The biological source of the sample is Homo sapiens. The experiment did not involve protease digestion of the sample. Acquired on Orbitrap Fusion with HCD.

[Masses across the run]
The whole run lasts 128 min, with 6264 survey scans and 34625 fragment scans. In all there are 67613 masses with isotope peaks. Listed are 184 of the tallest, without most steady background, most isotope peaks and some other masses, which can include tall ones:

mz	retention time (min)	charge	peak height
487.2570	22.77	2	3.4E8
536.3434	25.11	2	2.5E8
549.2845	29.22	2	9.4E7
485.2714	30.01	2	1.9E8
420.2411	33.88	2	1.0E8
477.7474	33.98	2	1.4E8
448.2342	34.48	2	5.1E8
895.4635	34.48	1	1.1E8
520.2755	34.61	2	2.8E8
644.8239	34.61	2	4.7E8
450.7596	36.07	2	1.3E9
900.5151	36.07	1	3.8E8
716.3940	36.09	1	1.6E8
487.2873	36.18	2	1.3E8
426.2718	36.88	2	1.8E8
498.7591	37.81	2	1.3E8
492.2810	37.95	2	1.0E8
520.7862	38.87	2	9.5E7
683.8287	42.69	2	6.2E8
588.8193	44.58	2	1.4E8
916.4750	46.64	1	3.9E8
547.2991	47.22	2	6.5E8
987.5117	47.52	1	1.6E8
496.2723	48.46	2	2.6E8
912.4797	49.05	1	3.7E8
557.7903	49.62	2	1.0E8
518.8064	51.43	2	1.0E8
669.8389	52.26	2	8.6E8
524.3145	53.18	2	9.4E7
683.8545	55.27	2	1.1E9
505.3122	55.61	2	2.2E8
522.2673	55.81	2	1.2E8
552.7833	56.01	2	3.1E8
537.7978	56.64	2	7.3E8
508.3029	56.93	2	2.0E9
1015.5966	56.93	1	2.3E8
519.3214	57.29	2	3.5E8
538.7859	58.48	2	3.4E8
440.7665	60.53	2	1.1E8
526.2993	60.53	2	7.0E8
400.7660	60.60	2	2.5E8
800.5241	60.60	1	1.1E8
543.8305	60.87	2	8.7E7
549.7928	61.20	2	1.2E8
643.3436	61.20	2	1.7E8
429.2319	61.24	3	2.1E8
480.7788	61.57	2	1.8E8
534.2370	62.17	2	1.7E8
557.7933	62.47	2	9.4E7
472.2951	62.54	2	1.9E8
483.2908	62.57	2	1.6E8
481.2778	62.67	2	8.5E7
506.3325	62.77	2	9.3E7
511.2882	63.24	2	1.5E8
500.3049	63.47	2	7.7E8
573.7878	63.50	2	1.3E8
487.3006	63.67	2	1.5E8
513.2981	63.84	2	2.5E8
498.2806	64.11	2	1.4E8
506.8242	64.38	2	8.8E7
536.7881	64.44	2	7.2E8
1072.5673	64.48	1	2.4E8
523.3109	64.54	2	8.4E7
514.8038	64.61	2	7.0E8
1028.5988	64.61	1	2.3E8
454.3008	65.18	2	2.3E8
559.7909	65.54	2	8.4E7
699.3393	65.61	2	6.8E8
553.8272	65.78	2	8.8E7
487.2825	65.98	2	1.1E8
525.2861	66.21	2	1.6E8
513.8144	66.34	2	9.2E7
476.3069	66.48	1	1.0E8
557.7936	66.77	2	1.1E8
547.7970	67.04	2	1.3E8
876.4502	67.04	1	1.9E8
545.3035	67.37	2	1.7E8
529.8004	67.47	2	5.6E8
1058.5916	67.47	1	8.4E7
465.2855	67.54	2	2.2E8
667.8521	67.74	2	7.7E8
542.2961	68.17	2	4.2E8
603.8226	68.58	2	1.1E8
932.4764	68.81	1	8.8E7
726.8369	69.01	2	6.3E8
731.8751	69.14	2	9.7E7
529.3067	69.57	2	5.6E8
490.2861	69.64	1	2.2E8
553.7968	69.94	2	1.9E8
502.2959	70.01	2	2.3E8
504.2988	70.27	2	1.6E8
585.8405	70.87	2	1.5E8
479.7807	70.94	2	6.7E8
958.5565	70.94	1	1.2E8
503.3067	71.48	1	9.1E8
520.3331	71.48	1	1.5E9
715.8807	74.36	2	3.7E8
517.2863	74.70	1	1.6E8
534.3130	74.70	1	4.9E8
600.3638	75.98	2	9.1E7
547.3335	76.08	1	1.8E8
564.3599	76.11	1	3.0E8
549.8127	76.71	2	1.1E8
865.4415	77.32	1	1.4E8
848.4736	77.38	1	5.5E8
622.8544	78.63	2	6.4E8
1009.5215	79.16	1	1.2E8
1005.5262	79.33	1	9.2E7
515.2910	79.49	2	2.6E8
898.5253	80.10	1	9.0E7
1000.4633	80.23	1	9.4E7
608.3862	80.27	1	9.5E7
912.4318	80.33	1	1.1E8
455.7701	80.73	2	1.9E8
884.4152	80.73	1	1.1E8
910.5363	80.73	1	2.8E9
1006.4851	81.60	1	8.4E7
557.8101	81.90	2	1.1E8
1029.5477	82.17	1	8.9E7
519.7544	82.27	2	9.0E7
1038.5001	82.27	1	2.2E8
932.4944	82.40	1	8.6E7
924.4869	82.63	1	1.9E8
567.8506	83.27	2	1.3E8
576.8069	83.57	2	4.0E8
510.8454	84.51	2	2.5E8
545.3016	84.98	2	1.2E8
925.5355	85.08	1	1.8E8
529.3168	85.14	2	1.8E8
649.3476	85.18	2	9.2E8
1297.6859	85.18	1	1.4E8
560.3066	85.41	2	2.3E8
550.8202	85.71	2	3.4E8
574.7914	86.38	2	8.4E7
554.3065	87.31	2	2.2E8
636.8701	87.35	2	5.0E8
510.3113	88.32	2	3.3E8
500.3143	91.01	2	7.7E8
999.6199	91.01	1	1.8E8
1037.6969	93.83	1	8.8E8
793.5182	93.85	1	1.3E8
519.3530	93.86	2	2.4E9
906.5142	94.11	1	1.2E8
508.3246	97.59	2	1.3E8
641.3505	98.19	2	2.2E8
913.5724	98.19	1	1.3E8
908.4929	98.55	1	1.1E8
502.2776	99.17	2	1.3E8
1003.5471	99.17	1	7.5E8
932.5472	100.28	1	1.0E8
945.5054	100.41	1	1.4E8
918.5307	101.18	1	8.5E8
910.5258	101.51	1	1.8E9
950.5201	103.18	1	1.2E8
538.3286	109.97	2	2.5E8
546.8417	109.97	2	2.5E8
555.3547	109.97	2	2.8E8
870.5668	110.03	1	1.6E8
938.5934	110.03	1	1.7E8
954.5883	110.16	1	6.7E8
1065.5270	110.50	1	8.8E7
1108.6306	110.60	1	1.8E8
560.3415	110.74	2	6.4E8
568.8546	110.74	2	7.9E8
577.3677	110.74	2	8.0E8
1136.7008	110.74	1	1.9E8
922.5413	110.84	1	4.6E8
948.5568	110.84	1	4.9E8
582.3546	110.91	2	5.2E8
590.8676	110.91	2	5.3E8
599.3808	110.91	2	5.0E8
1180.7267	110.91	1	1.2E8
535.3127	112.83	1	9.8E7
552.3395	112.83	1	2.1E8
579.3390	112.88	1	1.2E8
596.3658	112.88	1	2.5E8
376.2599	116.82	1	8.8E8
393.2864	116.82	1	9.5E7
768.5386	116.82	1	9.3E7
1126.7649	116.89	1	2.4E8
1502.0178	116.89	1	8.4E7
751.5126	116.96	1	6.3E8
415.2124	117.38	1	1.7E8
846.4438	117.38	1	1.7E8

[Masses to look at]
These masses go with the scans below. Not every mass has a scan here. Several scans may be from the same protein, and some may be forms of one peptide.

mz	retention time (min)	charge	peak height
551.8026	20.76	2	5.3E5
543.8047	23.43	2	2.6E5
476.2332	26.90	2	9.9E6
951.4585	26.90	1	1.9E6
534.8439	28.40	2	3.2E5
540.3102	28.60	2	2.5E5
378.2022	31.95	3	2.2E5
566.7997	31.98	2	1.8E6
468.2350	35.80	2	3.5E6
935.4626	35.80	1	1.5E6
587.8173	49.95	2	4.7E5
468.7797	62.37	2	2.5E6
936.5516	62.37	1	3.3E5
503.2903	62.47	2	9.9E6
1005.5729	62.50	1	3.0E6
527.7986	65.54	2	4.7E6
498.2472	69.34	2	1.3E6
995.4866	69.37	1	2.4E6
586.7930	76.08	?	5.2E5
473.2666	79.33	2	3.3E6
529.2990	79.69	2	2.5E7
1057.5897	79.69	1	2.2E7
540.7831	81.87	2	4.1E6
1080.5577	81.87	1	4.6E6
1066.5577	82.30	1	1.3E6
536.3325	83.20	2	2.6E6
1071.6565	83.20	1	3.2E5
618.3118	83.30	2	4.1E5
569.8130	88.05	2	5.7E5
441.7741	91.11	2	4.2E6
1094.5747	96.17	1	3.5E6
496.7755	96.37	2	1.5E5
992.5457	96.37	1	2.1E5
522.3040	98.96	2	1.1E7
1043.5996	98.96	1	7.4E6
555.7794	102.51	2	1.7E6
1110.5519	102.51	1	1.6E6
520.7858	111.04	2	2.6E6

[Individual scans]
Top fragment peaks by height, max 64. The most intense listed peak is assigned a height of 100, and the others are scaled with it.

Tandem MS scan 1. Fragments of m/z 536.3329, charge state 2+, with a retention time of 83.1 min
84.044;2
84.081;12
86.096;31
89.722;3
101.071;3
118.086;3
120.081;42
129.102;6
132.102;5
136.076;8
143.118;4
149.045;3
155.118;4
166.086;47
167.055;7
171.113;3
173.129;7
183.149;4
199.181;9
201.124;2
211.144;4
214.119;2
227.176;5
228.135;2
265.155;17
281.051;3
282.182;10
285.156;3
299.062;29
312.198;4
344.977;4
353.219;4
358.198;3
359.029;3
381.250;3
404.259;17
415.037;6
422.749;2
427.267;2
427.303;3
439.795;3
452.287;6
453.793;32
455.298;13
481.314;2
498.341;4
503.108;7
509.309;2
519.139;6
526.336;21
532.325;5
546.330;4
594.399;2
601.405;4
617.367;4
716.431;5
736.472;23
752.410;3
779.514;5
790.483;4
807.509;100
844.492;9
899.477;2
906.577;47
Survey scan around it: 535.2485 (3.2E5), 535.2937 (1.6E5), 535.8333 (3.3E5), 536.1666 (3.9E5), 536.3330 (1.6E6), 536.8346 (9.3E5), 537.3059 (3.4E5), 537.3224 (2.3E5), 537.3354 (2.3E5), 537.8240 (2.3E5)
Annotated peaks: 166.086 -> y1, 265.155 -> y2, 546.330 -> y5, 617.367 -> y6, 716.431 -> y7, 455.298 -> b4, 526.336 -> b5, 312.198 -> b6^2, 736.472 -> b7, 807.509 -> b8, 404.259 -> b8^2, 906.577 -> b9, 453.793 -> b9^2, 509.309 -> b5-17, 790.483 -> b8-17, 427.303 -> a4, 498.341 -> a5, 779.514 -> a8, 143.118 -> internal VA-28, 171.113 -> internal VA, 183.149 -> internal PL-28, 211.144 -> internal PL, 214.119 -> internal NV, 228.135 -> internal LN, 282.182 -> internal APL, 285.156 -> internal NVA, 353.219 -> internal APLA, 381.250 -> internal VAPL, 84.081 -> imm(K-17), 86.096 -> imm(L/I), 120.081 -> imm(F)
Plausible peptides: {"KLNVAPLAVF": "very high"}
From: Mitotic-spindle organizing protein 2A (MZT2A, Q6P582) (or a close relative)

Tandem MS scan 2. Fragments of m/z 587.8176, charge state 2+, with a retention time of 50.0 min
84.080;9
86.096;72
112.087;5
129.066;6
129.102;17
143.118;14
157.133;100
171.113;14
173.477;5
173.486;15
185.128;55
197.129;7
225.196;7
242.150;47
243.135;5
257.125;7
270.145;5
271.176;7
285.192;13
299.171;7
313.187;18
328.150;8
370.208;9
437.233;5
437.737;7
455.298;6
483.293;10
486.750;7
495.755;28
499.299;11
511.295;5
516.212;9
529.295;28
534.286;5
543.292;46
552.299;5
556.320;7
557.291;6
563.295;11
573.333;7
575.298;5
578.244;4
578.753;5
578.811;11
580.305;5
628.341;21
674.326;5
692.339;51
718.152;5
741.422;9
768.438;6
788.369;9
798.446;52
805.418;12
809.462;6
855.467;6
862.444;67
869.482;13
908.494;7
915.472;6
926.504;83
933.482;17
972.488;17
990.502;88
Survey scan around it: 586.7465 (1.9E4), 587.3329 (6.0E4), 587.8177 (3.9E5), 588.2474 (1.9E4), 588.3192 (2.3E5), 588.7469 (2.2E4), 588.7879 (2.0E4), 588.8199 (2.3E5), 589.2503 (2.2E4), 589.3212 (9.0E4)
Annotated peaks: 563.295 -> y5, 692.339 -> y6, 805.418 -> y7, 862.444 -> y8, 933.482 -> y9, 990.502 -> y10, 495.755 -> y10^2, 552.299 -> y11^2, 185.128 -> b2, 242.150 -> b3, 313.187 -> b4, 370.208 -> b5, 483.293 -> b6, 768.438 -> b8, 915.472 -> b9, 972.488 -> b10, 486.750 -> b10^2, 543.292 -> b11^2, 499.299 -> y5-64, 628.341 -> y6-64, 674.326 -> y6-18, 741.422 -> y7-64, 798.446 -> y8-64, 869.482 -> y9-64, 926.504 -> y10-64, 908.494 -> b10-64, 534.286 -> b11-18^2, 157.133 -> a2, 285.192 -> a4, 455.298 -> a6, 578.811 -> parent-18^2, 129.066 -> internal GA, 143.118 -> internal LG-28, 171.113 -> internal LG, 243.135 -> internal IE, 299.171 -> internal LGAG, 86.096 -> imm(L/I), 112.087 -> imm(R-17)
Plausible peptides: {"ALGAGIERM[Oxidation]GLA": "very high"}
From: Heterogeneous nuclear ribonucleoprotein M (HNRNPM, P52272)

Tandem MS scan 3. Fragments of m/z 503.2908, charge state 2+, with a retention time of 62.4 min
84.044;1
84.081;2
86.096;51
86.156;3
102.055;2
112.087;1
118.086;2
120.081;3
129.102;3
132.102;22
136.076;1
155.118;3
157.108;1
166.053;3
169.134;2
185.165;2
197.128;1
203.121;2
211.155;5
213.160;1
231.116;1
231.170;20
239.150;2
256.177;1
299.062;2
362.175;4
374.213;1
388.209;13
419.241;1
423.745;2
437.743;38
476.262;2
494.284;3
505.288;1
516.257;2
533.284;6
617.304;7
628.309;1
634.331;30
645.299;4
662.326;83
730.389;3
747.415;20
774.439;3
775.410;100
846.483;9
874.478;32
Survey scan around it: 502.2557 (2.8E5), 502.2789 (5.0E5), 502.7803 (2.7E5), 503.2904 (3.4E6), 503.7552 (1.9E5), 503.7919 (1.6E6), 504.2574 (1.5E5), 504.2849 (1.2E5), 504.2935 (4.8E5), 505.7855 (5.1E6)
Annotated peaks: 132.102 -> y1, 231.170 -> y2, 256.177 -> b2, 419.241 -> b3, 476.262 -> b4, 533.284 -> b5, 662.326 -> b6, 775.410 -> b7, 388.209 -> b7^2, 874.478 -> b8, 437.743 -> b8^2, 213.160 -> y2-18, 239.150 -> b2-17, 516.257 -> b5-17, 645.299 -> b6-17, 505.288 -> a5, 634.331 -> a6, 747.415 -> a7, 846.483 -> a8, 494.284 -> parent-18^2, 84.044 -> imm(E-18), 86.096 -> imm(L/I), 102.055 -> imm(E), 112.087 -> imm(R-17), 136.076 -> imm(Y)
Plausible peptides: {"RVYGGEIVL": "very high"}
From: Ribosomal protein S6 kinase alpha-4 (RPS6KA4, O75676)

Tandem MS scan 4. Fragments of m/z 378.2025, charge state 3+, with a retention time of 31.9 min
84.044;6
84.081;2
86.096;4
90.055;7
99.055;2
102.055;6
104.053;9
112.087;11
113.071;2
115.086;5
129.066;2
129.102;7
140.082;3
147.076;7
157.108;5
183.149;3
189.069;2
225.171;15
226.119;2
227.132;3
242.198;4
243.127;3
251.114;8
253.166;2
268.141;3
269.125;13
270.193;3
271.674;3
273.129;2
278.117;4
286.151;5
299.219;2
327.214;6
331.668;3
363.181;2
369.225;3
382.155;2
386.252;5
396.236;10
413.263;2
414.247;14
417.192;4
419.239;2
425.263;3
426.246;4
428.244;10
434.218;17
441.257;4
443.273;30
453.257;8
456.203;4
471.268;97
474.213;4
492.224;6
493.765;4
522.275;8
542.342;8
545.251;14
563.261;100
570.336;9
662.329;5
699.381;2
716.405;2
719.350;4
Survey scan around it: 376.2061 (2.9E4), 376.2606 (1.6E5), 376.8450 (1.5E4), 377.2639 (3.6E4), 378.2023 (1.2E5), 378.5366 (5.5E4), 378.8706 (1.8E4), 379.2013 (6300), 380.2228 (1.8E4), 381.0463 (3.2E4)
Annotated peaks: 90.055 -> y1, 147.076 -> y2, 278.117 -> y3, 434.218 -> y4, 563.261 -> y5, 662.329 -> y6, 331.668 -> y6^2, 719.350 -> y7, 270.193 -> b2, 327.214 -> b3, 414.247 -> b4, 471.268 -> b5, 570.336 -> b6, 699.381 -> b7, 428.244 -> b8^2, 493.765 -> b9^2, 522.275 -> b10^2, 129.066 -> y2-18, 417.192 -> y4-17, 545.251 -> y5-18, 273.129 -> y5-18^2, 253.166 -> b2-17, 396.236 -> b4-18, 453.257 -> b5-18, 227.132 -> b5-18^2, 419.239 -> b8-18^2, 242.198 -> a2, 299.219 -> a3, 386.252 -> a4, 443.273 -> a5, 542.342 -> a6, 189.069 -> internal MG, 268.141 -> internal ER-18, 286.151 -> internal ER, 474.213 -> internal ERMG, 84.044 -> imm(E-18), 86.096 -> imm(L/I), 102.055 -> imm(E), 104.053 -> imm(M), 112.087 -> imm(R-17)
Plausible peptides: {"RIGSGVERMGA": "very high"}
From: Heterogeneous nuclear ribonucleoprotein M (HNRNPM, P52272)

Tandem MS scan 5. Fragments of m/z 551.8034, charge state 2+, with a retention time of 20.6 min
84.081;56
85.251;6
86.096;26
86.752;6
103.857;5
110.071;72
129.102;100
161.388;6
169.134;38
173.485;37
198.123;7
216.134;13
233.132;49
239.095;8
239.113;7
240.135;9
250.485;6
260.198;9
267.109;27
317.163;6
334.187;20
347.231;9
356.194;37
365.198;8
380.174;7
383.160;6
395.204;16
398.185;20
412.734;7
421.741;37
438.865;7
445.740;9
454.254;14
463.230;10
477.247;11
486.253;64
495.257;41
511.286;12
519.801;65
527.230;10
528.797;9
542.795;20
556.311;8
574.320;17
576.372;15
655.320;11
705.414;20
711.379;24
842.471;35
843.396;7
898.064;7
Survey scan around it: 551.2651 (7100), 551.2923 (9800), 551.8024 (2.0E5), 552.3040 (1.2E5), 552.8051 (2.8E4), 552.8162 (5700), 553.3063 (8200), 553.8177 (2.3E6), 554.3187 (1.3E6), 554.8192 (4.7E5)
Annotated peaks: 260.198 -> y2, 347.231 -> y3, 576.372 -> y5, 705.414 -> y6, 842.471 -> y7, 421.741 -> y7^2, 398.185 -> b3, 527.230 -> b4, 655.320 -> b5, 843.396 -> b7, 486.253 -> b8^2, 412.734 -> y7-18^2, 334.187 -> b3-64, 380.174 -> b3-18, 463.230 -> b4-64, 477.247 -> b8-18^2, 233.132 -> a2, 519.801 -> parent-64^2, 542.795 -> parent-18^2, 395.204 -> internal HEK, 84.081 -> imm(K-17), 86.096 -> imm(L/I), 110.071 -> imm(H)
Plausible peptides: {"M[Oxidation]LHEKTSKL": "very high"}
From: Biogenesis of lysosome-related organelles complex 1 subunit 6 (BLOC1S6, Q9UL45)

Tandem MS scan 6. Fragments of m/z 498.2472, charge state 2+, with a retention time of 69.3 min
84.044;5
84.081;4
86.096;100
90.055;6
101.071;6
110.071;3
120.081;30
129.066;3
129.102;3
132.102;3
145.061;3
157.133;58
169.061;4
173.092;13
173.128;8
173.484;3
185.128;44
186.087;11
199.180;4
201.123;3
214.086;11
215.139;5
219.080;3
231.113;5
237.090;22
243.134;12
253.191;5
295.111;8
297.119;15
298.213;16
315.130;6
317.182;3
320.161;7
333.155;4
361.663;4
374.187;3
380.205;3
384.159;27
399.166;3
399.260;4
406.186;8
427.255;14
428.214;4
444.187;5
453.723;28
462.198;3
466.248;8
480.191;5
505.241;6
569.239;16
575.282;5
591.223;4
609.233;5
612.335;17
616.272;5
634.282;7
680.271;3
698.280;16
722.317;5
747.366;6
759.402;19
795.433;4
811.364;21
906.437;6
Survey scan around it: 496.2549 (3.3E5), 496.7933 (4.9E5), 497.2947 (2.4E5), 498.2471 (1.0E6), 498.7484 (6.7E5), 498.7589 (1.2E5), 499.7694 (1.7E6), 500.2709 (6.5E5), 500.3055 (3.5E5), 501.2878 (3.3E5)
Annotated peaks: 90.055 -> y1, 237.090 -> y2, 384.159 -> y3, 569.239 -> y5, 698.280 -> y6, 811.364 -> y7, 185.128 -> b2, 298.213 -> b3, 427.255 -> b4, 612.335 -> b6, 759.402 -> b7, 906.437 -> b8, 173.092 -> y2-64, 219.080 -> y2-18, 320.161 -> y3-64, 505.241 -> y5-64, 634.282 -> y6-64, 680.271 -> y6-18, 747.366 -> y7-64, 157.133 -> a2, 399.260 -> a4, 466.248 -> parent-64^2, 186.087 -> internal GQ, 215.139 -> internal IE-28, 243.134 -> internal IE, 295.111 -> internal FM[Oxidation], 297.119 -> internal EGQ-18, 315.130 -> internal EGQ, 333.155 -> internal GQF, 428.214 -> internal IEGQ, 462.198 -> internal EGQF, 480.191 -> internal GQFM[Oxidation], 84.044 -> imm(E-18), 86.096 -> imm(L/I), 101.071 -> imm(Q), 120.081 -> imm(F)
Plausible peptides: {"ALIEGQFM[Oxidation]A": "very high"}
From: Xylulose kinase (XYLB, O75191)

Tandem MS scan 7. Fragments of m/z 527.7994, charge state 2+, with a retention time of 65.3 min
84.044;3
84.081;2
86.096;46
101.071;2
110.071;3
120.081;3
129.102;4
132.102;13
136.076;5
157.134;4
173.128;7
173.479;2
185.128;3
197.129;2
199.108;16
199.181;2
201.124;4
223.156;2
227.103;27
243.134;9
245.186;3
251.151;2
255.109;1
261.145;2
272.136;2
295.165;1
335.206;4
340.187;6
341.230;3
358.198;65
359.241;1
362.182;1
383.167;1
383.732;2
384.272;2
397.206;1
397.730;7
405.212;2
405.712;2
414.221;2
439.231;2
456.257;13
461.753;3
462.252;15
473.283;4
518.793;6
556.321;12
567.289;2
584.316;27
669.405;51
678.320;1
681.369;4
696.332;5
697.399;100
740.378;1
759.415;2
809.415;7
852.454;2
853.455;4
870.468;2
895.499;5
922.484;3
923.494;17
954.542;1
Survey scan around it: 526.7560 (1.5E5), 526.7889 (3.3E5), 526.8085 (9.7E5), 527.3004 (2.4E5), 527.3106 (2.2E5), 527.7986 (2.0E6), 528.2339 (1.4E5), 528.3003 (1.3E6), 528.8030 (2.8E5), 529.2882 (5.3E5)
Annotated peaks: 132.102 -> y1, 261.145 -> y2, 358.198 -> y3, 870.468 -> y7, 185.128 -> b2, 341.230 -> b3, 456.257 -> b4, 584.316 -> b5, 697.399 -> b6, 397.730 -> b7^2, 923.494 -> b8, 462.252 -> b8^2, 243.134 -> y2-18, 340.187 -> y3-18, 852.454 -> y7-18, 439.231 -> b4-17, 567.289 -> b5-17, 157.134 -> a2, 556.321 -> a5, 669.405 -> a6, 895.499 -> a8, 518.793 -> parent-18^2, 199.108 -> internal PE-28, 227.103 -> internal PE, 272.136 -> internal RD, 84.044 -> imm(E-18), 86.096 -> imm(L/I), 101.071 -> imm(Q)
Plausible peptides: {"ALRDQIPEL": "very high"}
From: Myc proto-oncogene protein (MYC, P01106)

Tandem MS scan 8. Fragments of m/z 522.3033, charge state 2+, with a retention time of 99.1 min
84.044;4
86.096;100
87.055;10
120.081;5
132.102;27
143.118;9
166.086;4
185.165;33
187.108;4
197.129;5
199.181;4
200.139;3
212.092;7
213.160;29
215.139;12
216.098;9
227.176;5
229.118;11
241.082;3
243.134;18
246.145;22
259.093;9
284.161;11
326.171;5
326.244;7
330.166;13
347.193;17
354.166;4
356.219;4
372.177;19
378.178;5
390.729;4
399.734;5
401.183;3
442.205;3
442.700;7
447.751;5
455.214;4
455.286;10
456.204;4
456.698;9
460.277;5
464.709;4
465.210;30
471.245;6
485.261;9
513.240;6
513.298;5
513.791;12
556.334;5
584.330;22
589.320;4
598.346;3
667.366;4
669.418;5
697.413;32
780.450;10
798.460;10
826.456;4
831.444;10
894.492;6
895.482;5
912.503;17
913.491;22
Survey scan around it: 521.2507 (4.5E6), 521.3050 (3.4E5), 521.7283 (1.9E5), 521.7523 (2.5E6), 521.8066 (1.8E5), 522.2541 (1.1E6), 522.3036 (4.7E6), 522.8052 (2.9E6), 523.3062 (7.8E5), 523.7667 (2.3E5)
Annotated peaks: 132.102 -> y1, 246.145 -> y2, 347.193 -> y3, 460.277 -> y4, 589.320 -> y5, 831.444 -> y7, 213.160 -> b2, 326.244 -> b3, 455.286 -> b4, 584.330 -> b5, 697.413 -> b6, 798.460 -> b7, 912.503 -> b8, 229.118 -> y2-17, 330.166 -> y3-17, 780.450 -> b7-18, 894.492 -> b8-18, 895.482 -> b8-17, 185.165 -> a2, 556.334 -> a5, 669.418 -> a6, 513.298 -> parent-18^2, 513.791 -> parent-17^2, 197.129 -> internal IT-18, 199.181 -> internal LL-28, 215.139 -> internal IT, 216.098 -> internal TN, 227.176 -> internal LL, 241.082 -> internal EE-18, 243.134 -> internal LE, 259.093 -> internal EE, 354.166 -> internal LEE-18, 356.219 -> internal LLE, 372.177 -> internal LEE, 485.261 -> internal LLEE, 84.044 -> imm(E-18), 86.096 -> imm(L/I), 87.055 -> imm(N)
Plausible peptides: {"VLLEEITNL": "high"}
From: WD repeat-containing protein 36 (WDR36, Q8NI36)

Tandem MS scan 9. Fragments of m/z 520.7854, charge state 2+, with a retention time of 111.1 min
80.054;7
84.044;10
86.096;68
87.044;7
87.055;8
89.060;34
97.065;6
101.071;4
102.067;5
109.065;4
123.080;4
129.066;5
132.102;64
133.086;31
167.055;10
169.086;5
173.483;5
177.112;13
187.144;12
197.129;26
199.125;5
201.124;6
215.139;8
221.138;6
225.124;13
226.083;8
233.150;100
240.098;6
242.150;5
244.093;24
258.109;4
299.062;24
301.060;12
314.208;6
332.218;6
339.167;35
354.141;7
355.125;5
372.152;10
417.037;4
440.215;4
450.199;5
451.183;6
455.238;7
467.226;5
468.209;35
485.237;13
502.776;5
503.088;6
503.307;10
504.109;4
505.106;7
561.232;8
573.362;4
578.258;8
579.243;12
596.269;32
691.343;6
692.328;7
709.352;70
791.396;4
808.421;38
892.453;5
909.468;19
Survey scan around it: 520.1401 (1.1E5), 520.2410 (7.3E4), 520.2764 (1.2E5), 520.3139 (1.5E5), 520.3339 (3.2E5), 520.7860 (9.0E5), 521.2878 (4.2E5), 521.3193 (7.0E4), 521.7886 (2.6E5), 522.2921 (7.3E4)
Annotated peaks: 132.102 -> y1, 233.150 -> y2, 332.218 -> y3, 573.362 -> y5, 225.124 -> b2, 339.167 -> b3, 468.209 -> b4, 596.269 -> b5, 709.352 -> b6, 808.421 -> b7, 909.468 -> b8, 215.139 -> y2-18, 314.208 -> y3-18, 450.199 -> b4-18, 451.183 -> b4-17, 578.258 -> b5-18, 579.243 -> b5-17, 691.343 -> b6-18, 692.328 -> b6-17, 791.396 -> b7-17, 84.044 -> a1, 197.129 -> a2, 440.215 -> a4, 201.124 -> internal VT, 226.083 -> internal NE-18, 240.098 -> internal EQ-18, 242.150 -> internal QL, 244.093 -> internal NE, 258.109 -> internal EQ, 354.141 -> internal NEQ-18, 372.152 -> internal NEQ, 485.237 -> internal LNEQ, 86.096 -> imm(L/I), 87.055 -> imm(N), 101.071 -> imm(Q)
Plausible peptides: {"[Gln->pyro-Glu]-QLNEQLVTL": "very high"}
From: WD repeat-containing protein 36 (WDR36, Q8NI36)

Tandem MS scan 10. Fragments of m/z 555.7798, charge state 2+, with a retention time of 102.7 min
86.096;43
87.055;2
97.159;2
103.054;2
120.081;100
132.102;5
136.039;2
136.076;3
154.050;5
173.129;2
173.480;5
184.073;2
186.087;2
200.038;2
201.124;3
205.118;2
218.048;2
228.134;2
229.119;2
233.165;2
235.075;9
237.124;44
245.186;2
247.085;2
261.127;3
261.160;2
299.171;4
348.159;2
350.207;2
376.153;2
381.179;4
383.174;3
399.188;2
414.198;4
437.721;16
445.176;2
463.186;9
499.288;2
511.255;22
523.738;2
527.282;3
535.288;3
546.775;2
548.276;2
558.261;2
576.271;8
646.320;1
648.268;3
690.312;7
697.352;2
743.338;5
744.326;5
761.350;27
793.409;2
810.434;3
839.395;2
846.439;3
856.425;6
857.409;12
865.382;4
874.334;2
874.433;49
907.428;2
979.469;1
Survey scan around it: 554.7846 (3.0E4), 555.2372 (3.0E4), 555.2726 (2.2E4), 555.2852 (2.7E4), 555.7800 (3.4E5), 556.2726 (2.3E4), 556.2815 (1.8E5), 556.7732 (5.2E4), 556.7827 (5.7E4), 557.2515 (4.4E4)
Annotated peaks: 237.124 -> y2, 350.207 -> y3, 535.288 -> y5, 235.075 -> b2, 348.159 -> b3, 463.186 -> b4, 576.271 -> b5, 690.312 -> b6, 761.350 -> b7, 874.433 -> b8, 399.188 -> b4-64, 445.176 -> b4-18, 558.261 -> b5-18, 697.352 -> b7-64, 743.338 -> b7-18, 744.326 -> b7-17, 810.434 -> b8-64, 856.425 -> b8-18, 857.409 -> b8-17, 548.276 -> a5, 846.439 -> a8, 546.775 -> parent-18^2, 186.087 -> internal NA, 201.124 -> internal LD-28, 228.134 -> internal IN, 229.119 -> internal LD, 233.165 -> internal LF-28, 261.127 -> internal M[Oxidation]L, 261.160 -> internal LF, 299.171 -> internal INA, 376.153 -> internal M[Oxidation]LD, 414.198 -> internal DINA, 86.096 -> imm(L/I), 87.055 -> imm(N), 120.081 -> imm(F)
Plausible peptides: {"SM[Oxidation]LDINALFA": "very high"}
From: Biogenesis of lysosome-related organelles complex 1 subunit 6 (BLOC1S6, Q9UL45)

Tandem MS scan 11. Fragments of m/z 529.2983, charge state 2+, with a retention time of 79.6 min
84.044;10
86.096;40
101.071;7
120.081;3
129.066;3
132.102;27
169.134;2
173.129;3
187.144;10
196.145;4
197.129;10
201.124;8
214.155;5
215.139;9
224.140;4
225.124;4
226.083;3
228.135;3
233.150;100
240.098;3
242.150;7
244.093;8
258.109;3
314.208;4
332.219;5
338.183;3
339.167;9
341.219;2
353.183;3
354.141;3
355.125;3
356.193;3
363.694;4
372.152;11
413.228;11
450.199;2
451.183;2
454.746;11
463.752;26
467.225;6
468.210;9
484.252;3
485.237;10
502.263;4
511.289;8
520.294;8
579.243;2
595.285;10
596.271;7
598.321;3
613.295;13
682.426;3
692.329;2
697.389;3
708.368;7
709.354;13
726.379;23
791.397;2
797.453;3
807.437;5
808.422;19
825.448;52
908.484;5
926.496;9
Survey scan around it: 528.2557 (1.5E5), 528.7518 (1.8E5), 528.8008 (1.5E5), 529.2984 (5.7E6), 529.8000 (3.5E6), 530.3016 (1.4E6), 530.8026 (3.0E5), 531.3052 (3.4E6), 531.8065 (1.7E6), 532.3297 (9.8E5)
Compared with scan 9, the neutral mass is about 17.03 Da heavier. The peaks in common include scan 9's y1, y2 and y3. Shifted by that mass: that scan's b2 to 242.150, b3 to 356.193, b4 to 485.237, b5 to 613.295, b6 to 726.379.
Annotated peaks: 132.102 -> y1, 233.150 -> y2, 332.219 -> y3, 242.150 -> b2, 356.193 -> b3, 485.237 -> b4, 613.295 -> b5, 726.379 -> b6, 825.448 -> b7, 926.496 -> b8, 215.139 -> y2-18, 314.208 -> y3-18, 224.140 -> b2-18, 225.124 -> b2-17, 338.183 -> b3-18, 339.167 -> b3-17, 467.225 -> b4-18, 468.210 -> b4-17, 595.285 -> b5-18, 596.271 -> b5-17, 708.368 -> b6-18, 709.354 -> b6-17, 807.437 -> b7-18, 808.422 -> b7-17, 908.484 -> b8-18, 101.071 -> a1, 214.155 -> a2, 797.453 -> a7, 520.294 -> parent-18^2, 173.129 -> internal VT-28, 201.124 -> internal VT, 226.083 -> internal NE-18, 228.135 -> internal LN, 240.098 -> internal EQ-18, 244.093 -> internal NE, 258.109 -> internal EQ, 341.219 -> internal QLV, 354.141 -> internal NEQ-18, 372.152 -> internal NEQ, 84.044 -> imm(E-18), 86.096 -> imm(L/I)
Plausible peptides: {"QLNEQLVTL": "very high"}
From: WD repeat-containing protein 36 (WDR36, Q8NI36)

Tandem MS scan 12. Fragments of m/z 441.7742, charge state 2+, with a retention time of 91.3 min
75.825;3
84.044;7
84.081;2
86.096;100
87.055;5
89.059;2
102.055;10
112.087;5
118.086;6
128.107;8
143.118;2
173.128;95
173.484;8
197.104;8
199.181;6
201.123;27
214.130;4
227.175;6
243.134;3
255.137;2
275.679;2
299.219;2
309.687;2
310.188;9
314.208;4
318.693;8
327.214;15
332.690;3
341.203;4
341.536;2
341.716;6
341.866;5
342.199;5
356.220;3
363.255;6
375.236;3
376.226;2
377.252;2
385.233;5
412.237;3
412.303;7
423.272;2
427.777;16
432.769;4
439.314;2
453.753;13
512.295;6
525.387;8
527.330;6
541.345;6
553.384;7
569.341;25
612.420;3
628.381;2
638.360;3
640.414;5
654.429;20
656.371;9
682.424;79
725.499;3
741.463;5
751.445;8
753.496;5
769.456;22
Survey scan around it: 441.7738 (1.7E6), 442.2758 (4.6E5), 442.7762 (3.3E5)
Annotated peaks: no assignments
Plausible peptides: none found

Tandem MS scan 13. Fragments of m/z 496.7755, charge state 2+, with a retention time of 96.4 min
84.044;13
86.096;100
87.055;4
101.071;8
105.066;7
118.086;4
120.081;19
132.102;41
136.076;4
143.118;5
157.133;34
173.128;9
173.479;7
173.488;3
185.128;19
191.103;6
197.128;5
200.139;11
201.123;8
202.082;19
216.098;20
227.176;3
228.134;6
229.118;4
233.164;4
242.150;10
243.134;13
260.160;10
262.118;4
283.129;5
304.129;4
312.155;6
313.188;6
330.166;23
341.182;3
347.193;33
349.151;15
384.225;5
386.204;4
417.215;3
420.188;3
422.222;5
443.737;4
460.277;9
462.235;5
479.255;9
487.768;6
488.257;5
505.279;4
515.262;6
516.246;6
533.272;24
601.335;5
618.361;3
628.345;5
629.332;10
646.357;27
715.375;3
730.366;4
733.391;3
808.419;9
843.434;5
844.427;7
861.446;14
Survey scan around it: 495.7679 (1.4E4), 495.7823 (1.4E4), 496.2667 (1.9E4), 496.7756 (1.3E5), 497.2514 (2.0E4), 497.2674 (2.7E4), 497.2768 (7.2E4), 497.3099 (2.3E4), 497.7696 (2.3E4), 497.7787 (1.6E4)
Annotated peaks: 132.102 -> y1, 260.160 -> y2, 347.193 -> y3, 460.277 -> y4, 808.419 -> y7, 185.128 -> b2, 386.204 -> b4, 533.272 -> b5, 646.357 -> b6, 733.391 -> b7, 861.446 -> b8, 242.150 -> y2-18, 243.134 -> y2-17, 330.166 -> y3-17, 515.262 -> b5-18, 516.246 -> b5-17, 628.345 -> b6-18, 629.332 -> b6-17, 715.375 -> b7-18, 843.434 -> b8-18, 844.427 -> b8-17, 157.133 -> a2, 505.279 -> a5, 618.361 -> a6, 487.768 -> parent-18^2, 488.257 -> parent-17^2, 173.128 -> internal LS-28, 201.123 -> internal LS, 202.082 -> internal SN, 216.098 -> internal SQ, 262.118 -> internal NF, 349.151 -> internal SNF, 462.235 -> internal LSNF, 84.044 -> imm(Q-17), 86.096 -> imm(L/I), 87.055 -> imm(N), 101.071 -> imm(Q), 120.081 -> imm(F)
Plausible peptides: {"ALSNFISQL": "very high"}
From: Protein TASOR (TASOR, Q9UK61)

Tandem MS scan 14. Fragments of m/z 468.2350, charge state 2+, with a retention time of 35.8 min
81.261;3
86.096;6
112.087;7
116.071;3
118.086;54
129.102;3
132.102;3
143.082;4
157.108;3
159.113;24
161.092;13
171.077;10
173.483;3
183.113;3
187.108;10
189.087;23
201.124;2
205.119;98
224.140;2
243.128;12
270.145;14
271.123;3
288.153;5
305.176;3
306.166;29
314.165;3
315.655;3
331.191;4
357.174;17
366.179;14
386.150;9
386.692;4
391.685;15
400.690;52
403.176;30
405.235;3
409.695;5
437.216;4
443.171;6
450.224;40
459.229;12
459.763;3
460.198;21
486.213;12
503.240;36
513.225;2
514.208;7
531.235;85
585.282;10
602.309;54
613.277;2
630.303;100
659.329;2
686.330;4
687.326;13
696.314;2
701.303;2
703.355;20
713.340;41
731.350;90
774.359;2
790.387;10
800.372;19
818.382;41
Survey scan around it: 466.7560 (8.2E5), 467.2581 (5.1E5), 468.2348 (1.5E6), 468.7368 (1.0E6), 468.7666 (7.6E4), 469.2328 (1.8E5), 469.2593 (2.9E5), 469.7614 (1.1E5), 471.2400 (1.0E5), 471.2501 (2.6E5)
Annotated peaks: 118.086 -> y1, 205.119 -> y2, 306.166 -> y3, 405.235 -> y4, 288.153 -> b2, 403.176 -> b3, 460.198 -> b4, 531.235 -> b5, 630.303 -> b6, 315.655 -> b6^2, 731.350 -> b7, 366.179 -> b7^2, 818.382 -> b8, 409.695 -> b8^2, 187.108 -> y2-18, 271.123 -> b2-17, 386.150 -> b3-17, 443.171 -> b4-17, 513.225 -> b5-18, 514.208 -> b5-17, 613.277 -> b6-17, 713.340 -> b7-18, 357.174 -> b7-18^2, 800.372 -> b8-18, 400.690 -> b8-18^2, 503.240 -> a5, 602.309 -> a6, 703.355 -> a7, 790.387 -> a8, 459.229 -> parent-18^2, 161.092 -> internal TS-28, 171.077 -> internal TS-18, 183.113 -> internal VT-18, 189.087 -> internal TS, 201.124 -> internal VT, 112.087 -> imm(R-17)
Plausible peptides: {"RMDGAVTSV": "very high"}
From: Nuclear receptor coactivator 1 (NCOA1, Q15788)

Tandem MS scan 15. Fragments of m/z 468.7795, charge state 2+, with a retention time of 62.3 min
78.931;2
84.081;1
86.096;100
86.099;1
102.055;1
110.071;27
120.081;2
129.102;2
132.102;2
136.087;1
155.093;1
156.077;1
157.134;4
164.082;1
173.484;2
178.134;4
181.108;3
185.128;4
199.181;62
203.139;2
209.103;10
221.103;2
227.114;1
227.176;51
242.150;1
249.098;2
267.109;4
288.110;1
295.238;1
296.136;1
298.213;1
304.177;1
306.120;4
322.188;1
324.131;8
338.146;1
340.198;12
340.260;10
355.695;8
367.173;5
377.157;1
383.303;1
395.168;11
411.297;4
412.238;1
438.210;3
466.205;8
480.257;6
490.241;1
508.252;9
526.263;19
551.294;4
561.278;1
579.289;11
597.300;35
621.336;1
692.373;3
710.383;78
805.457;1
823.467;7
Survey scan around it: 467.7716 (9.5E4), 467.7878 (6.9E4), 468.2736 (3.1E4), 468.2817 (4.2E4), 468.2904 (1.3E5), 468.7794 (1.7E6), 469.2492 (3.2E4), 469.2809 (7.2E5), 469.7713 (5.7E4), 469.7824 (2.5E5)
Annotated peaks: 132.102 -> y1, 203.139 -> y2, 340.198 -> y3, 526.263 -> y5, 597.300 -> y6, 710.383 -> y7, 355.695 -> y7^2, 823.467 -> y8, 412.238 -> y8^2, 227.176 -> b2, 340.260 -> b3, 411.297 -> b4, 805.457 -> b8, 185.128 -> y2-18, 322.188 -> y3-18, 508.252 -> y5-18, 579.289 -> y6-18, 692.373 -> y7-18, 199.181 -> a2, 383.303 -> a4, 181.108 -> internal HA-28, 209.103 -> internal HA, 242.150 -> internal LAG, 249.098 -> internal EH-18, 267.109 -> internal EH, 298.213 -> internal LLA, 306.120 -> internal GEH-18, 324.131 -> internal GEH, 338.146 -> internal EHA, 395.168 -> internal AGEH, 86.096 -> imm(L/I), 102.055 -> imm(E), 110.071 -> imm(H)
Plausible peptides: {"LLLAGEHAL": "very high"}
From: HMG box transcription factor BBX (BBX, Q8WY36)

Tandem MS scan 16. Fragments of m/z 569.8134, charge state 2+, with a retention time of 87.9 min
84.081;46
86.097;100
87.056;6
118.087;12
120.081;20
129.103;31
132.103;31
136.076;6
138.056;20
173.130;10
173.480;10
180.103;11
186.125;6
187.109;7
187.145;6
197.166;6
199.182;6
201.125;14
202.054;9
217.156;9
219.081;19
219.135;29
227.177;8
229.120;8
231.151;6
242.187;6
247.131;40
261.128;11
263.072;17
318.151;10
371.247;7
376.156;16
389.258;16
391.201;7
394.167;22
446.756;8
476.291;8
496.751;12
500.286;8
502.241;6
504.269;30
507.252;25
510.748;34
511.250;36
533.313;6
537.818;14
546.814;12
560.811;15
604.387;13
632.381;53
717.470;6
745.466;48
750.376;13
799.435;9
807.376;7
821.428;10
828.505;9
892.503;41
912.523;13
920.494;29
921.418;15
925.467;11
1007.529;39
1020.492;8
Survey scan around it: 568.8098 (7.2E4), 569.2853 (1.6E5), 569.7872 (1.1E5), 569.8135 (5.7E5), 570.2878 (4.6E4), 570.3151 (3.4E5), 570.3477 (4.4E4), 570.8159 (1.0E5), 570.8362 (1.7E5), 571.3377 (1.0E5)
Annotated peaks: 132.103 -> y1, 247.131 -> y2, 394.167 -> y3, 507.252 -> y4, 750.376 -> y7, 242.187 -> b2, 389.258 -> b3, 476.291 -> b4, 533.313 -> b5, 632.381 -> b6, 745.466 -> b7, 892.503 -> b8, 446.756 -> b8^2, 1007.529 -> b9, 504.269 -> b9^2, 229.120 -> y2-18, 376.156 -> y3-18, 371.247 -> b3-18, 828.505 -> b8-64, 604.387 -> a6, 717.470 -> a7, 537.818 -> parent-64^2, 560.811 -> parent-18^2, 261.128 -> internal LM[Oxidation], 263.072 -> internal M[Oxidation]D, 391.201 -> internal FSGV, 84.081 -> imm(K-17), 86.097 -> imm(L/I), 120.081 -> imm(F)
Plausible peptides: {"KLFSGVLM[Oxidation]DL": "very high"}
From: PWWP domain-containing protein 2A (PWWP2A, Q96N64)

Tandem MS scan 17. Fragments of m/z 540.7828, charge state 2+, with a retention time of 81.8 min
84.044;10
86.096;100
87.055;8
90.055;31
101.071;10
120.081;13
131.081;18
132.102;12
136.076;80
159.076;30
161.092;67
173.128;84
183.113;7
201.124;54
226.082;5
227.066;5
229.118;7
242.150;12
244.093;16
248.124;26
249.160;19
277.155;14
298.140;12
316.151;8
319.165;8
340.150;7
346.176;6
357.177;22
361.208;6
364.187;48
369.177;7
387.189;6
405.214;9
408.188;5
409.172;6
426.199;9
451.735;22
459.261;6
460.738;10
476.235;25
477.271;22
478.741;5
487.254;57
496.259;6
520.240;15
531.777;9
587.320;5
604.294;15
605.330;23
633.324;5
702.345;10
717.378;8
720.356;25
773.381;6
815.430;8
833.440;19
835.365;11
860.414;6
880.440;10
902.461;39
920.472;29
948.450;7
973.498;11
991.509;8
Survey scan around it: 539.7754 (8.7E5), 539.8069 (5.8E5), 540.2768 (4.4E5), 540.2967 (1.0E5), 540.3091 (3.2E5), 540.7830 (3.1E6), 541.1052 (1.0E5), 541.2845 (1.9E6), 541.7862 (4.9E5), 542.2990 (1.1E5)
Annotated peaks: 90.055 -> y1, 161.092 -> y2, 248.124 -> y3, 361.208 -> y4, 476.235 -> y5, 604.294 -> y6, 717.378 -> y7, 880.440 -> y8, 201.124 -> b2, 364.187 -> b3, 477.271 -> b4, 605.330 -> b5, 720.356 -> b6, 833.440 -> b7, 920.472 -> b8, 991.509 -> b9, 183.113 -> b2-18, 346.176 -> b3-18, 459.261 -> b4-18, 587.320 -> b5-18, 702.345 -> b6-18, 815.430 -> b7-18, 902.461 -> b8-18, 973.498 -> b9-18, 173.128 -> a2, 531.777 -> parent-18^2, 131.081 -> internal SA-28, 159.076 -> internal SA, 229.118 -> internal DL, 242.150 -> internal LQ, 244.093 -> internal QD, 249.160 -> internal LY-28, 277.155 -> internal LY, 298.140 -> internal DLS-18, 316.151 -> internal DLS, 357.177 -> internal LQD, 387.189 -> internal DLSA, 405.214 -> internal YLQ, 520.240 -> internal YLQD, 84.044 -> imm(Q-17), 86.096 -> imm(L/I), 101.071 -> imm(Q), 136.076 -> imm(Y)
Plausible peptides: {"SLYLQDLSAA": "very high"}
From: Myc proto-oncogene protein (MYC, P01106)

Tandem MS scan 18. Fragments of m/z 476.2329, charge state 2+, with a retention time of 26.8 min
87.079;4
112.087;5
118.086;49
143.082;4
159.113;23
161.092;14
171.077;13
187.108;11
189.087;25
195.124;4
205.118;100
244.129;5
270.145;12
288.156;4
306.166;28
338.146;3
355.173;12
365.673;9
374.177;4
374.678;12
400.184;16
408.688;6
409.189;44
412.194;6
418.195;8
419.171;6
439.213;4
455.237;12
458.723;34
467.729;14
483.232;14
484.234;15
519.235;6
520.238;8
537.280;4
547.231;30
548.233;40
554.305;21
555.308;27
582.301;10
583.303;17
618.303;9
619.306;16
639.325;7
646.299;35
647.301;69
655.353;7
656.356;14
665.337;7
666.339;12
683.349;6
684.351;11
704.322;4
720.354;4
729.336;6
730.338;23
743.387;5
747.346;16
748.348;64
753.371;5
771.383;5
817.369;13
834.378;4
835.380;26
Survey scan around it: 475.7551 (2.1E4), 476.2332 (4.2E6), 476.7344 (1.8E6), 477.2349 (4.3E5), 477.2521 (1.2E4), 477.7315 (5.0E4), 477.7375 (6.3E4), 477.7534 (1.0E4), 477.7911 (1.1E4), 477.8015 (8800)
Compared with scan 14, the neutral mass is about 16.00 Da heavier. Recurring here: that scan's y1, y2 and y3. Moved by the same mass, divided by the ion's charge: scan 14's b3 to 419.171, b5 to 547.231, b6 to 646.299, b7 to 747.346, b7^2 to 374.177.
Annotated peaks: 118.086 -> y1, 205.118 -> y2, 306.166 -> y3, 419.171 -> b3, 547.231 -> b5, 646.299 -> b6, 747.346 -> b7, 374.177 -> b7^2, 834.378 -> b8, 187.108 -> y2-18, 288.156 -> y3-18, 355.173 -> b3-64, 412.194 -> b4-64, 483.232 -> b5-64, 582.301 -> b6-64, 683.349 -> b7-64, 729.336 -> b7-18, 408.688 -> b8-18^2, 519.235 -> a5, 618.303 -> a6, 112.087 -> imm(R-17)
Plausible peptides: {"RM[Oxidation]DGAVTSV": "very high"}
From: Nuclear receptor coactivator 1 (NCOA1, Q15788)

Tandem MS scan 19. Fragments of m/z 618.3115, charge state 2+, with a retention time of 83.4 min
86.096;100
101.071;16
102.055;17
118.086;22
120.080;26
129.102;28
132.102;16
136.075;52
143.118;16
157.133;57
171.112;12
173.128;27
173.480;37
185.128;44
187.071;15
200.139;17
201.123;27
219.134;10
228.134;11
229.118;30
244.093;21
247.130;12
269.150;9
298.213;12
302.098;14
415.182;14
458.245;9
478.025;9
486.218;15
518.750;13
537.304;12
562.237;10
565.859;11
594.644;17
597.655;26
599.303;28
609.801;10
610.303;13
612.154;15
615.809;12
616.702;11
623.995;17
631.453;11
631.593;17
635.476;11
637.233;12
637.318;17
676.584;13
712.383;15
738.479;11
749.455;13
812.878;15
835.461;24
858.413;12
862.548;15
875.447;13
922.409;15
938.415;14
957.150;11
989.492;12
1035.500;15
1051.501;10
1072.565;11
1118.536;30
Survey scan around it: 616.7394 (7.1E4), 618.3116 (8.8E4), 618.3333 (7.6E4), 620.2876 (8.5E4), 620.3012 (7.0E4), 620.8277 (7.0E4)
Annotated peaks: 118.086 -> y1, 247.130 -> y2, 637.318 -> y5, 938.415 -> y8, 1051.501 -> y9, 185.128 -> b2, 298.213 -> b3, 599.303 -> b6, 712.383 -> b7, 875.447 -> b8, 989.492 -> b9, 1118.536 -> b10, 229.118 -> y2-18, 157.133 -> a2, 609.801 -> parent-17^2, 302.098 -> internal DGE, 415.182 -> internal IDGE, 86.096 -> imm(L/I), 102.055 -> imm(E), 136.075 -> imm(Y), 610.303 -> parent-17^2 13C
Plausible peptides: {"AIIDGELYNEV": "very high"}
From: Nuclear migration protein nudC (NUDC, Q9Y266)

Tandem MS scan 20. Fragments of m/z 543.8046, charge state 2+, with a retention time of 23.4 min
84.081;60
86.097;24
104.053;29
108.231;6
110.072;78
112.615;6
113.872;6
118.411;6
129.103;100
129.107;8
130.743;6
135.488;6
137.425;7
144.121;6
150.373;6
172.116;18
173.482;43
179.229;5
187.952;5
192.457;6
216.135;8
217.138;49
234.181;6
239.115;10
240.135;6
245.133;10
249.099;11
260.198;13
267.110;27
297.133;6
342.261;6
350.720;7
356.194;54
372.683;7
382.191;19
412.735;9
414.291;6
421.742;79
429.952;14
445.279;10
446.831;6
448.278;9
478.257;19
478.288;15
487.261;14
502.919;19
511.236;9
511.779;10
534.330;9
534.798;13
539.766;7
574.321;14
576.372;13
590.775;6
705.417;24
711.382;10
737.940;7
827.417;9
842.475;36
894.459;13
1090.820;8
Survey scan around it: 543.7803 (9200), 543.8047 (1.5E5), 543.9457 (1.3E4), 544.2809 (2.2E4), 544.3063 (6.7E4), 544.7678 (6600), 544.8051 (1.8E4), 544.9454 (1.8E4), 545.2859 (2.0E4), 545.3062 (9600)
Against scan 5, the neutral mass is about 16.00 Da lighter. Recurring here: scan 5's y2, y5, y6, y7 and y7^2. Shifted by that mass, divided by the ion's charge: that scan's b3 to 382.191, b4 to 511.236, b7 to 827.417, b8^2 to 478.257.
Annotated peaks: 260.198 -> y2, 448.278 -> y4, 576.372 -> y5, 705.417 -> y6, 842.475 -> y7, 421.742 -> y7^2, 478.288 -> y8^2, 245.133 -> b2, 382.191 -> b3, 511.236 -> b4, 827.417 -> b7, 478.257 -> b8^2, 412.735 -> y7-18^2, 217.138 -> a2, 534.798 -> parent-18^2, 216.135 -> internal SK, 239.115 -> internal HE-28, 249.099 -> internal HE-18, 267.110 -> internal HE, 445.279 -> internal KTSK, 84.081 -> imm(K-17), 86.097 -> imm(L/I), 104.053 -> imm(M), 110.072 -> imm(H)
Plausible peptides: {"MLHEKTSKL": "very high"}
From: Biogenesis of lysosome-related organelles complex 1 subunit 6 (BLOC1S6, Q9UL45)

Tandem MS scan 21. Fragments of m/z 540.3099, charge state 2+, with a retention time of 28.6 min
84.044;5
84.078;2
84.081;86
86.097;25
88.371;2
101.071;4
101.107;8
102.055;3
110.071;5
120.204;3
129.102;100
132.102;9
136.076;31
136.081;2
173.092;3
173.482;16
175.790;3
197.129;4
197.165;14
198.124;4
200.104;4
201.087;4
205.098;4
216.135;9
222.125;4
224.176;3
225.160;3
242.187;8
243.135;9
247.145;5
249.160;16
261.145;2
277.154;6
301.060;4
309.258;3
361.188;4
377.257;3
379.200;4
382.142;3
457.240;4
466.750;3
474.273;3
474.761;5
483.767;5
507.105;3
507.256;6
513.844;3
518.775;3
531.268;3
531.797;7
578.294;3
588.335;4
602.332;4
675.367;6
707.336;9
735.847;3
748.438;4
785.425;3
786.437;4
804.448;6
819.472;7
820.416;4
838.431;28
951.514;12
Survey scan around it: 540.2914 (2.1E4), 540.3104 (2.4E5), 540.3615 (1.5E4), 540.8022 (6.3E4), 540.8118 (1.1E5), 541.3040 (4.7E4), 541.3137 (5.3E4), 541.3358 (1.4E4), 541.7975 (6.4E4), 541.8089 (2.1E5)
Annotated peaks: 132.102 -> y1, 261.145 -> y2, 588.335 -> y5, 675.367 -> y6, 838.431 -> y7, 951.514 -> y8, 242.187 -> b2, 748.438 -> b6, 819.472 -> b7, 474.761 -> b8^2, 243.135 -> y2-18, 820.416 -> y7-18, 224.176 -> b2-18, 225.160 -> b2-17, 474.273 -> b4-18, 101.107 -> a1, 377.257 -> a3, 531.797 -> parent-17^2, 361.188 -> internal YSK-18, 379.200 -> internal YSK, 457.240 -> internal KQAE, 507.256 -> internal YSKQ, 84.044 -> imm(E-18), 84.081 -> imm(K-17), 86.097 -> imm(L/I), 101.071 -> imm(Q), 102.055 -> imm(E), 136.076 -> imm(Y)
Plausible peptides: {"KIYSKQAEL": "very high"}
From: FERM domain-containing protein 8 (FRMD8, Q9BZ67) (or a close relative)

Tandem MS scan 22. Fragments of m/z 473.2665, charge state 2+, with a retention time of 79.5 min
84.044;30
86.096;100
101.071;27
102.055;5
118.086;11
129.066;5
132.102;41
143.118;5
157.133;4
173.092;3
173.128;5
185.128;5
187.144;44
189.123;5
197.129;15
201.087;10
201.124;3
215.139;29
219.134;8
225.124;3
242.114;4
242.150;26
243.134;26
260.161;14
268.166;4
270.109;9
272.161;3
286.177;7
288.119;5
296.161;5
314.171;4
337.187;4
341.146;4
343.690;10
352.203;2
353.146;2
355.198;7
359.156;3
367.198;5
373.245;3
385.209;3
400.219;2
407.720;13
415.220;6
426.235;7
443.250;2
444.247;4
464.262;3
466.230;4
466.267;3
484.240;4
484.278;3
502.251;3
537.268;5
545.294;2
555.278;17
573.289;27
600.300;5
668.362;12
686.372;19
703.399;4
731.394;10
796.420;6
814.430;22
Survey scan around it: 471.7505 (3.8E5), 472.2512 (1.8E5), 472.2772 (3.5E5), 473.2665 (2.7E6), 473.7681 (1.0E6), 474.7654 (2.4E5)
Annotated peaks: 132.102 -> y1, 260.161 -> y2, 373.245 -> y3, 731.394 -> y7, 215.139 -> b2, 286.177 -> b3, 415.220 -> b4, 502.251 -> b5, 573.289 -> b6, 686.372 -> b7, 814.430 -> b8, 242.150 -> y2-18, 243.134 -> y2-17, 197.129 -> b2-18, 268.166 -> b3-18, 484.240 -> b5-18, 555.278 -> b6-18, 668.362 -> b7-18, 796.420 -> b8-18, 187.144 -> a2, 545.294 -> a6, 464.262 -> parent-18^2, 157.133 -> internal LA-28, 173.092 -> internal AE-28, 185.128 -> internal LA, 201.087 -> internal AE, 270.109 -> internal AES-18, 272.161 -> internal SAL, 288.119 -> internal AES, 296.161 -> internal LAE-18, 314.171 -> internal LAE, 359.156 -> internal AESA, 400.219 -> internal SALQ, 84.044 -> imm(E-18), 86.096 -> imm(L/I), 101.071 -> imm(Q), 102.055 -> imm(E)
Plausible peptides: {"TLAESALQL": "very high"}
From: Talin-1 (TLN1, Q9Y490)

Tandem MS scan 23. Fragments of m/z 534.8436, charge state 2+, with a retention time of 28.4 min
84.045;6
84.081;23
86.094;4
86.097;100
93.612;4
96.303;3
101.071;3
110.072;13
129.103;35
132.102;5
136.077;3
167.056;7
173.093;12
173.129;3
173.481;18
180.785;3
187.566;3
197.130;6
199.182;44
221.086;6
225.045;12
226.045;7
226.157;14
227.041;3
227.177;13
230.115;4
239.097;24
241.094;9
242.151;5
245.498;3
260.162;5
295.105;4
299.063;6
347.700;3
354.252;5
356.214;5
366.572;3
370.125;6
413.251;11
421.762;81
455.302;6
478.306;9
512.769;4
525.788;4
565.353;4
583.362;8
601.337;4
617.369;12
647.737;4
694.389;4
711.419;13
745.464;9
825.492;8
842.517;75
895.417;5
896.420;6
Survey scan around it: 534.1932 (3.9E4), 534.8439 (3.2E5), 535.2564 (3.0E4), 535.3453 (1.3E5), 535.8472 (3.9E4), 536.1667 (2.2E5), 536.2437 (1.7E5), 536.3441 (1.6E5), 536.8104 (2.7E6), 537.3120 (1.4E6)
Annotated peaks: 132.102 -> y1, 260.162 -> y2, 617.369 -> y5, 745.464 -> y6, 842.517 -> y7, 421.762 -> y7^2, 478.306 -> y8^2, 227.177 -> b2, 242.151 -> y2-18, 825.492 -> y7-17, 413.251 -> y7-17^2, 199.182 -> a2, 226.157 -> internal PK, 230.115 -> internal TQ, 354.252 -> internal PKK, 455.302 -> internal PKKT, 583.362 -> internal PKKTQ, 711.419 -> internal PKKTQQ, 84.045 -> imm(Q-17), 84.081 -> imm(K-17), 86.097 -> imm(L/I), 101.071 -> imm(Q)
Plausible peptides: {"ILPKKTQQL": "high"}
From: Nuclear speckle splicing regulatory protein 1 (NSRP1, Q9H0G5)

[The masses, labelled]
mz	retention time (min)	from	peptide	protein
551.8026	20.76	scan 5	M[Oxidation]LHEKTSKL	BLOC1S6
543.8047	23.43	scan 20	MLHEKTSKL	BLOC1S6
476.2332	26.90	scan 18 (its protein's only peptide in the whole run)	RM[Oxidation]DGAVTSV	NCOA1 (rests on one peptide)
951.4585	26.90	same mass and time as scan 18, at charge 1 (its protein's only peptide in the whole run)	RM[Oxidation]DGAVTSV	NCOA1 (rests on one peptide)
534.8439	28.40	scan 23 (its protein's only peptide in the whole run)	ILPKKTQQL	NSRP1 (rests on one peptide)
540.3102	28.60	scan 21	KIYSKQAEL	FRMD8 (or a close relative)
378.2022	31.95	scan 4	RIGSGVERMGA	HNRNPM
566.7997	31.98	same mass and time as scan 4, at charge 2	RIGSGVERMGA	HNRNPM
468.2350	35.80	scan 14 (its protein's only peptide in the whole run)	RMDGAVTSV	NCOA1 (rests on one peptide)
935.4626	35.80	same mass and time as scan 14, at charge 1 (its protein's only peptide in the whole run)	RMDGAVTSV	NCOA1 (rests on one peptide)
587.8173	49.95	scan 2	ALGAGIERM[Oxidation]GLA	HNRNPM
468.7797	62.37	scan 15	LLLAGEHAL	BBX
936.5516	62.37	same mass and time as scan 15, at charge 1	LLLAGEHAL	BBX
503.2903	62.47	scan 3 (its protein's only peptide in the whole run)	RVYGGEIVL	RPS6KA4 (rests on one peptide)
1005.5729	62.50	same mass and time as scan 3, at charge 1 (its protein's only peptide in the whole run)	RVYGGEIVL	RPS6KA4 (rests on one peptide)
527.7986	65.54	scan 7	ALRDQIPEL	MYC
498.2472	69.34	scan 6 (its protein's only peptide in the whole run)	ALIEGQFM[Oxidation]A	XYLB (rests on one peptide)
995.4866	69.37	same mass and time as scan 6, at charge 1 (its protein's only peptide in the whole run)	ALIEGQFM[Oxidation]A	XYLB (rests on one peptide)
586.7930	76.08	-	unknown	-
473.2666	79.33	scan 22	TLAESALQL	TLN1
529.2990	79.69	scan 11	QLNEQLVTL	WDR36
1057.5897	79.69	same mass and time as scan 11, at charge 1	QLNEQLVTL	WDR36
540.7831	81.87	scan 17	SLYLQDLSAA	MYC
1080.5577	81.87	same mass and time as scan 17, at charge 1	SLYLQDLSAA	MYC
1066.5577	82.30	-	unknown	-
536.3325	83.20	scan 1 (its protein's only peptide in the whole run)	KLNVAPLAVF	MZT2A (or a close relative) (rests on one peptide)
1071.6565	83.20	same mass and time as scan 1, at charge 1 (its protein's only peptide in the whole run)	KLNVAPLAVF	MZT2A (or a close relative) (rests on one peptide)
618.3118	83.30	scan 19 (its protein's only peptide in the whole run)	AIIDGELYNEV	NUDC (rests on one peptide)
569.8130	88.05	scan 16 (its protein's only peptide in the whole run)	KLFSGVLM[Oxidation]DL	PWWP2A (rests on one peptide)
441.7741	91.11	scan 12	unknown	-
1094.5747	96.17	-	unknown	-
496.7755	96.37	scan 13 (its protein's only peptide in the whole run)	ALSNFISQL	TASOR (rests on one peptide)
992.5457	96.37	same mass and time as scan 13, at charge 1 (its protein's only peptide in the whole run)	ALSNFISQL	TASOR (rests on one peptide)
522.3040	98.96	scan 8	VLLEEITNL	WDR36
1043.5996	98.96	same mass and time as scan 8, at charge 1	VLLEEITNL	WDR36
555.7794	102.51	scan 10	SM[Oxidation]LDINALFA	BLOC1S6
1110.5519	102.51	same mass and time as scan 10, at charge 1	SM[Oxidation]LDINALFA	BLOC1S6
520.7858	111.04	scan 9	[Gln->pyro-Glu]-QLNEQLVTL	WDR36

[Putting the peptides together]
- Scans 2 and 4: 2 peptides of Heterogeneous nuclear ribonucleoprotein M (HNRNPM, P52272). These scans cover residues 478-488 and 599-610 of its 730 residues.
- Scans 5, 10 and 20: 2 peptides of Biogenesis of lysosome-related organelles complex 1 subunit 6 (BLOC1S6, Q9UL45). These scans cover residues 97-106 and 124-132 of its 172 residues.
- Scans 7 and 17: 2 peptides of Myc proto-oncogene protein (MYC, P01106). These scans cover residues 190-199 and 391-399 of its 454 residues.
- Scans 8, 9 and 11: 2 peptides of WD repeat-containing protein 36 (WDR36, Q8NI36). These scans cover residues 690-698 and 857-865 of its 895 residues.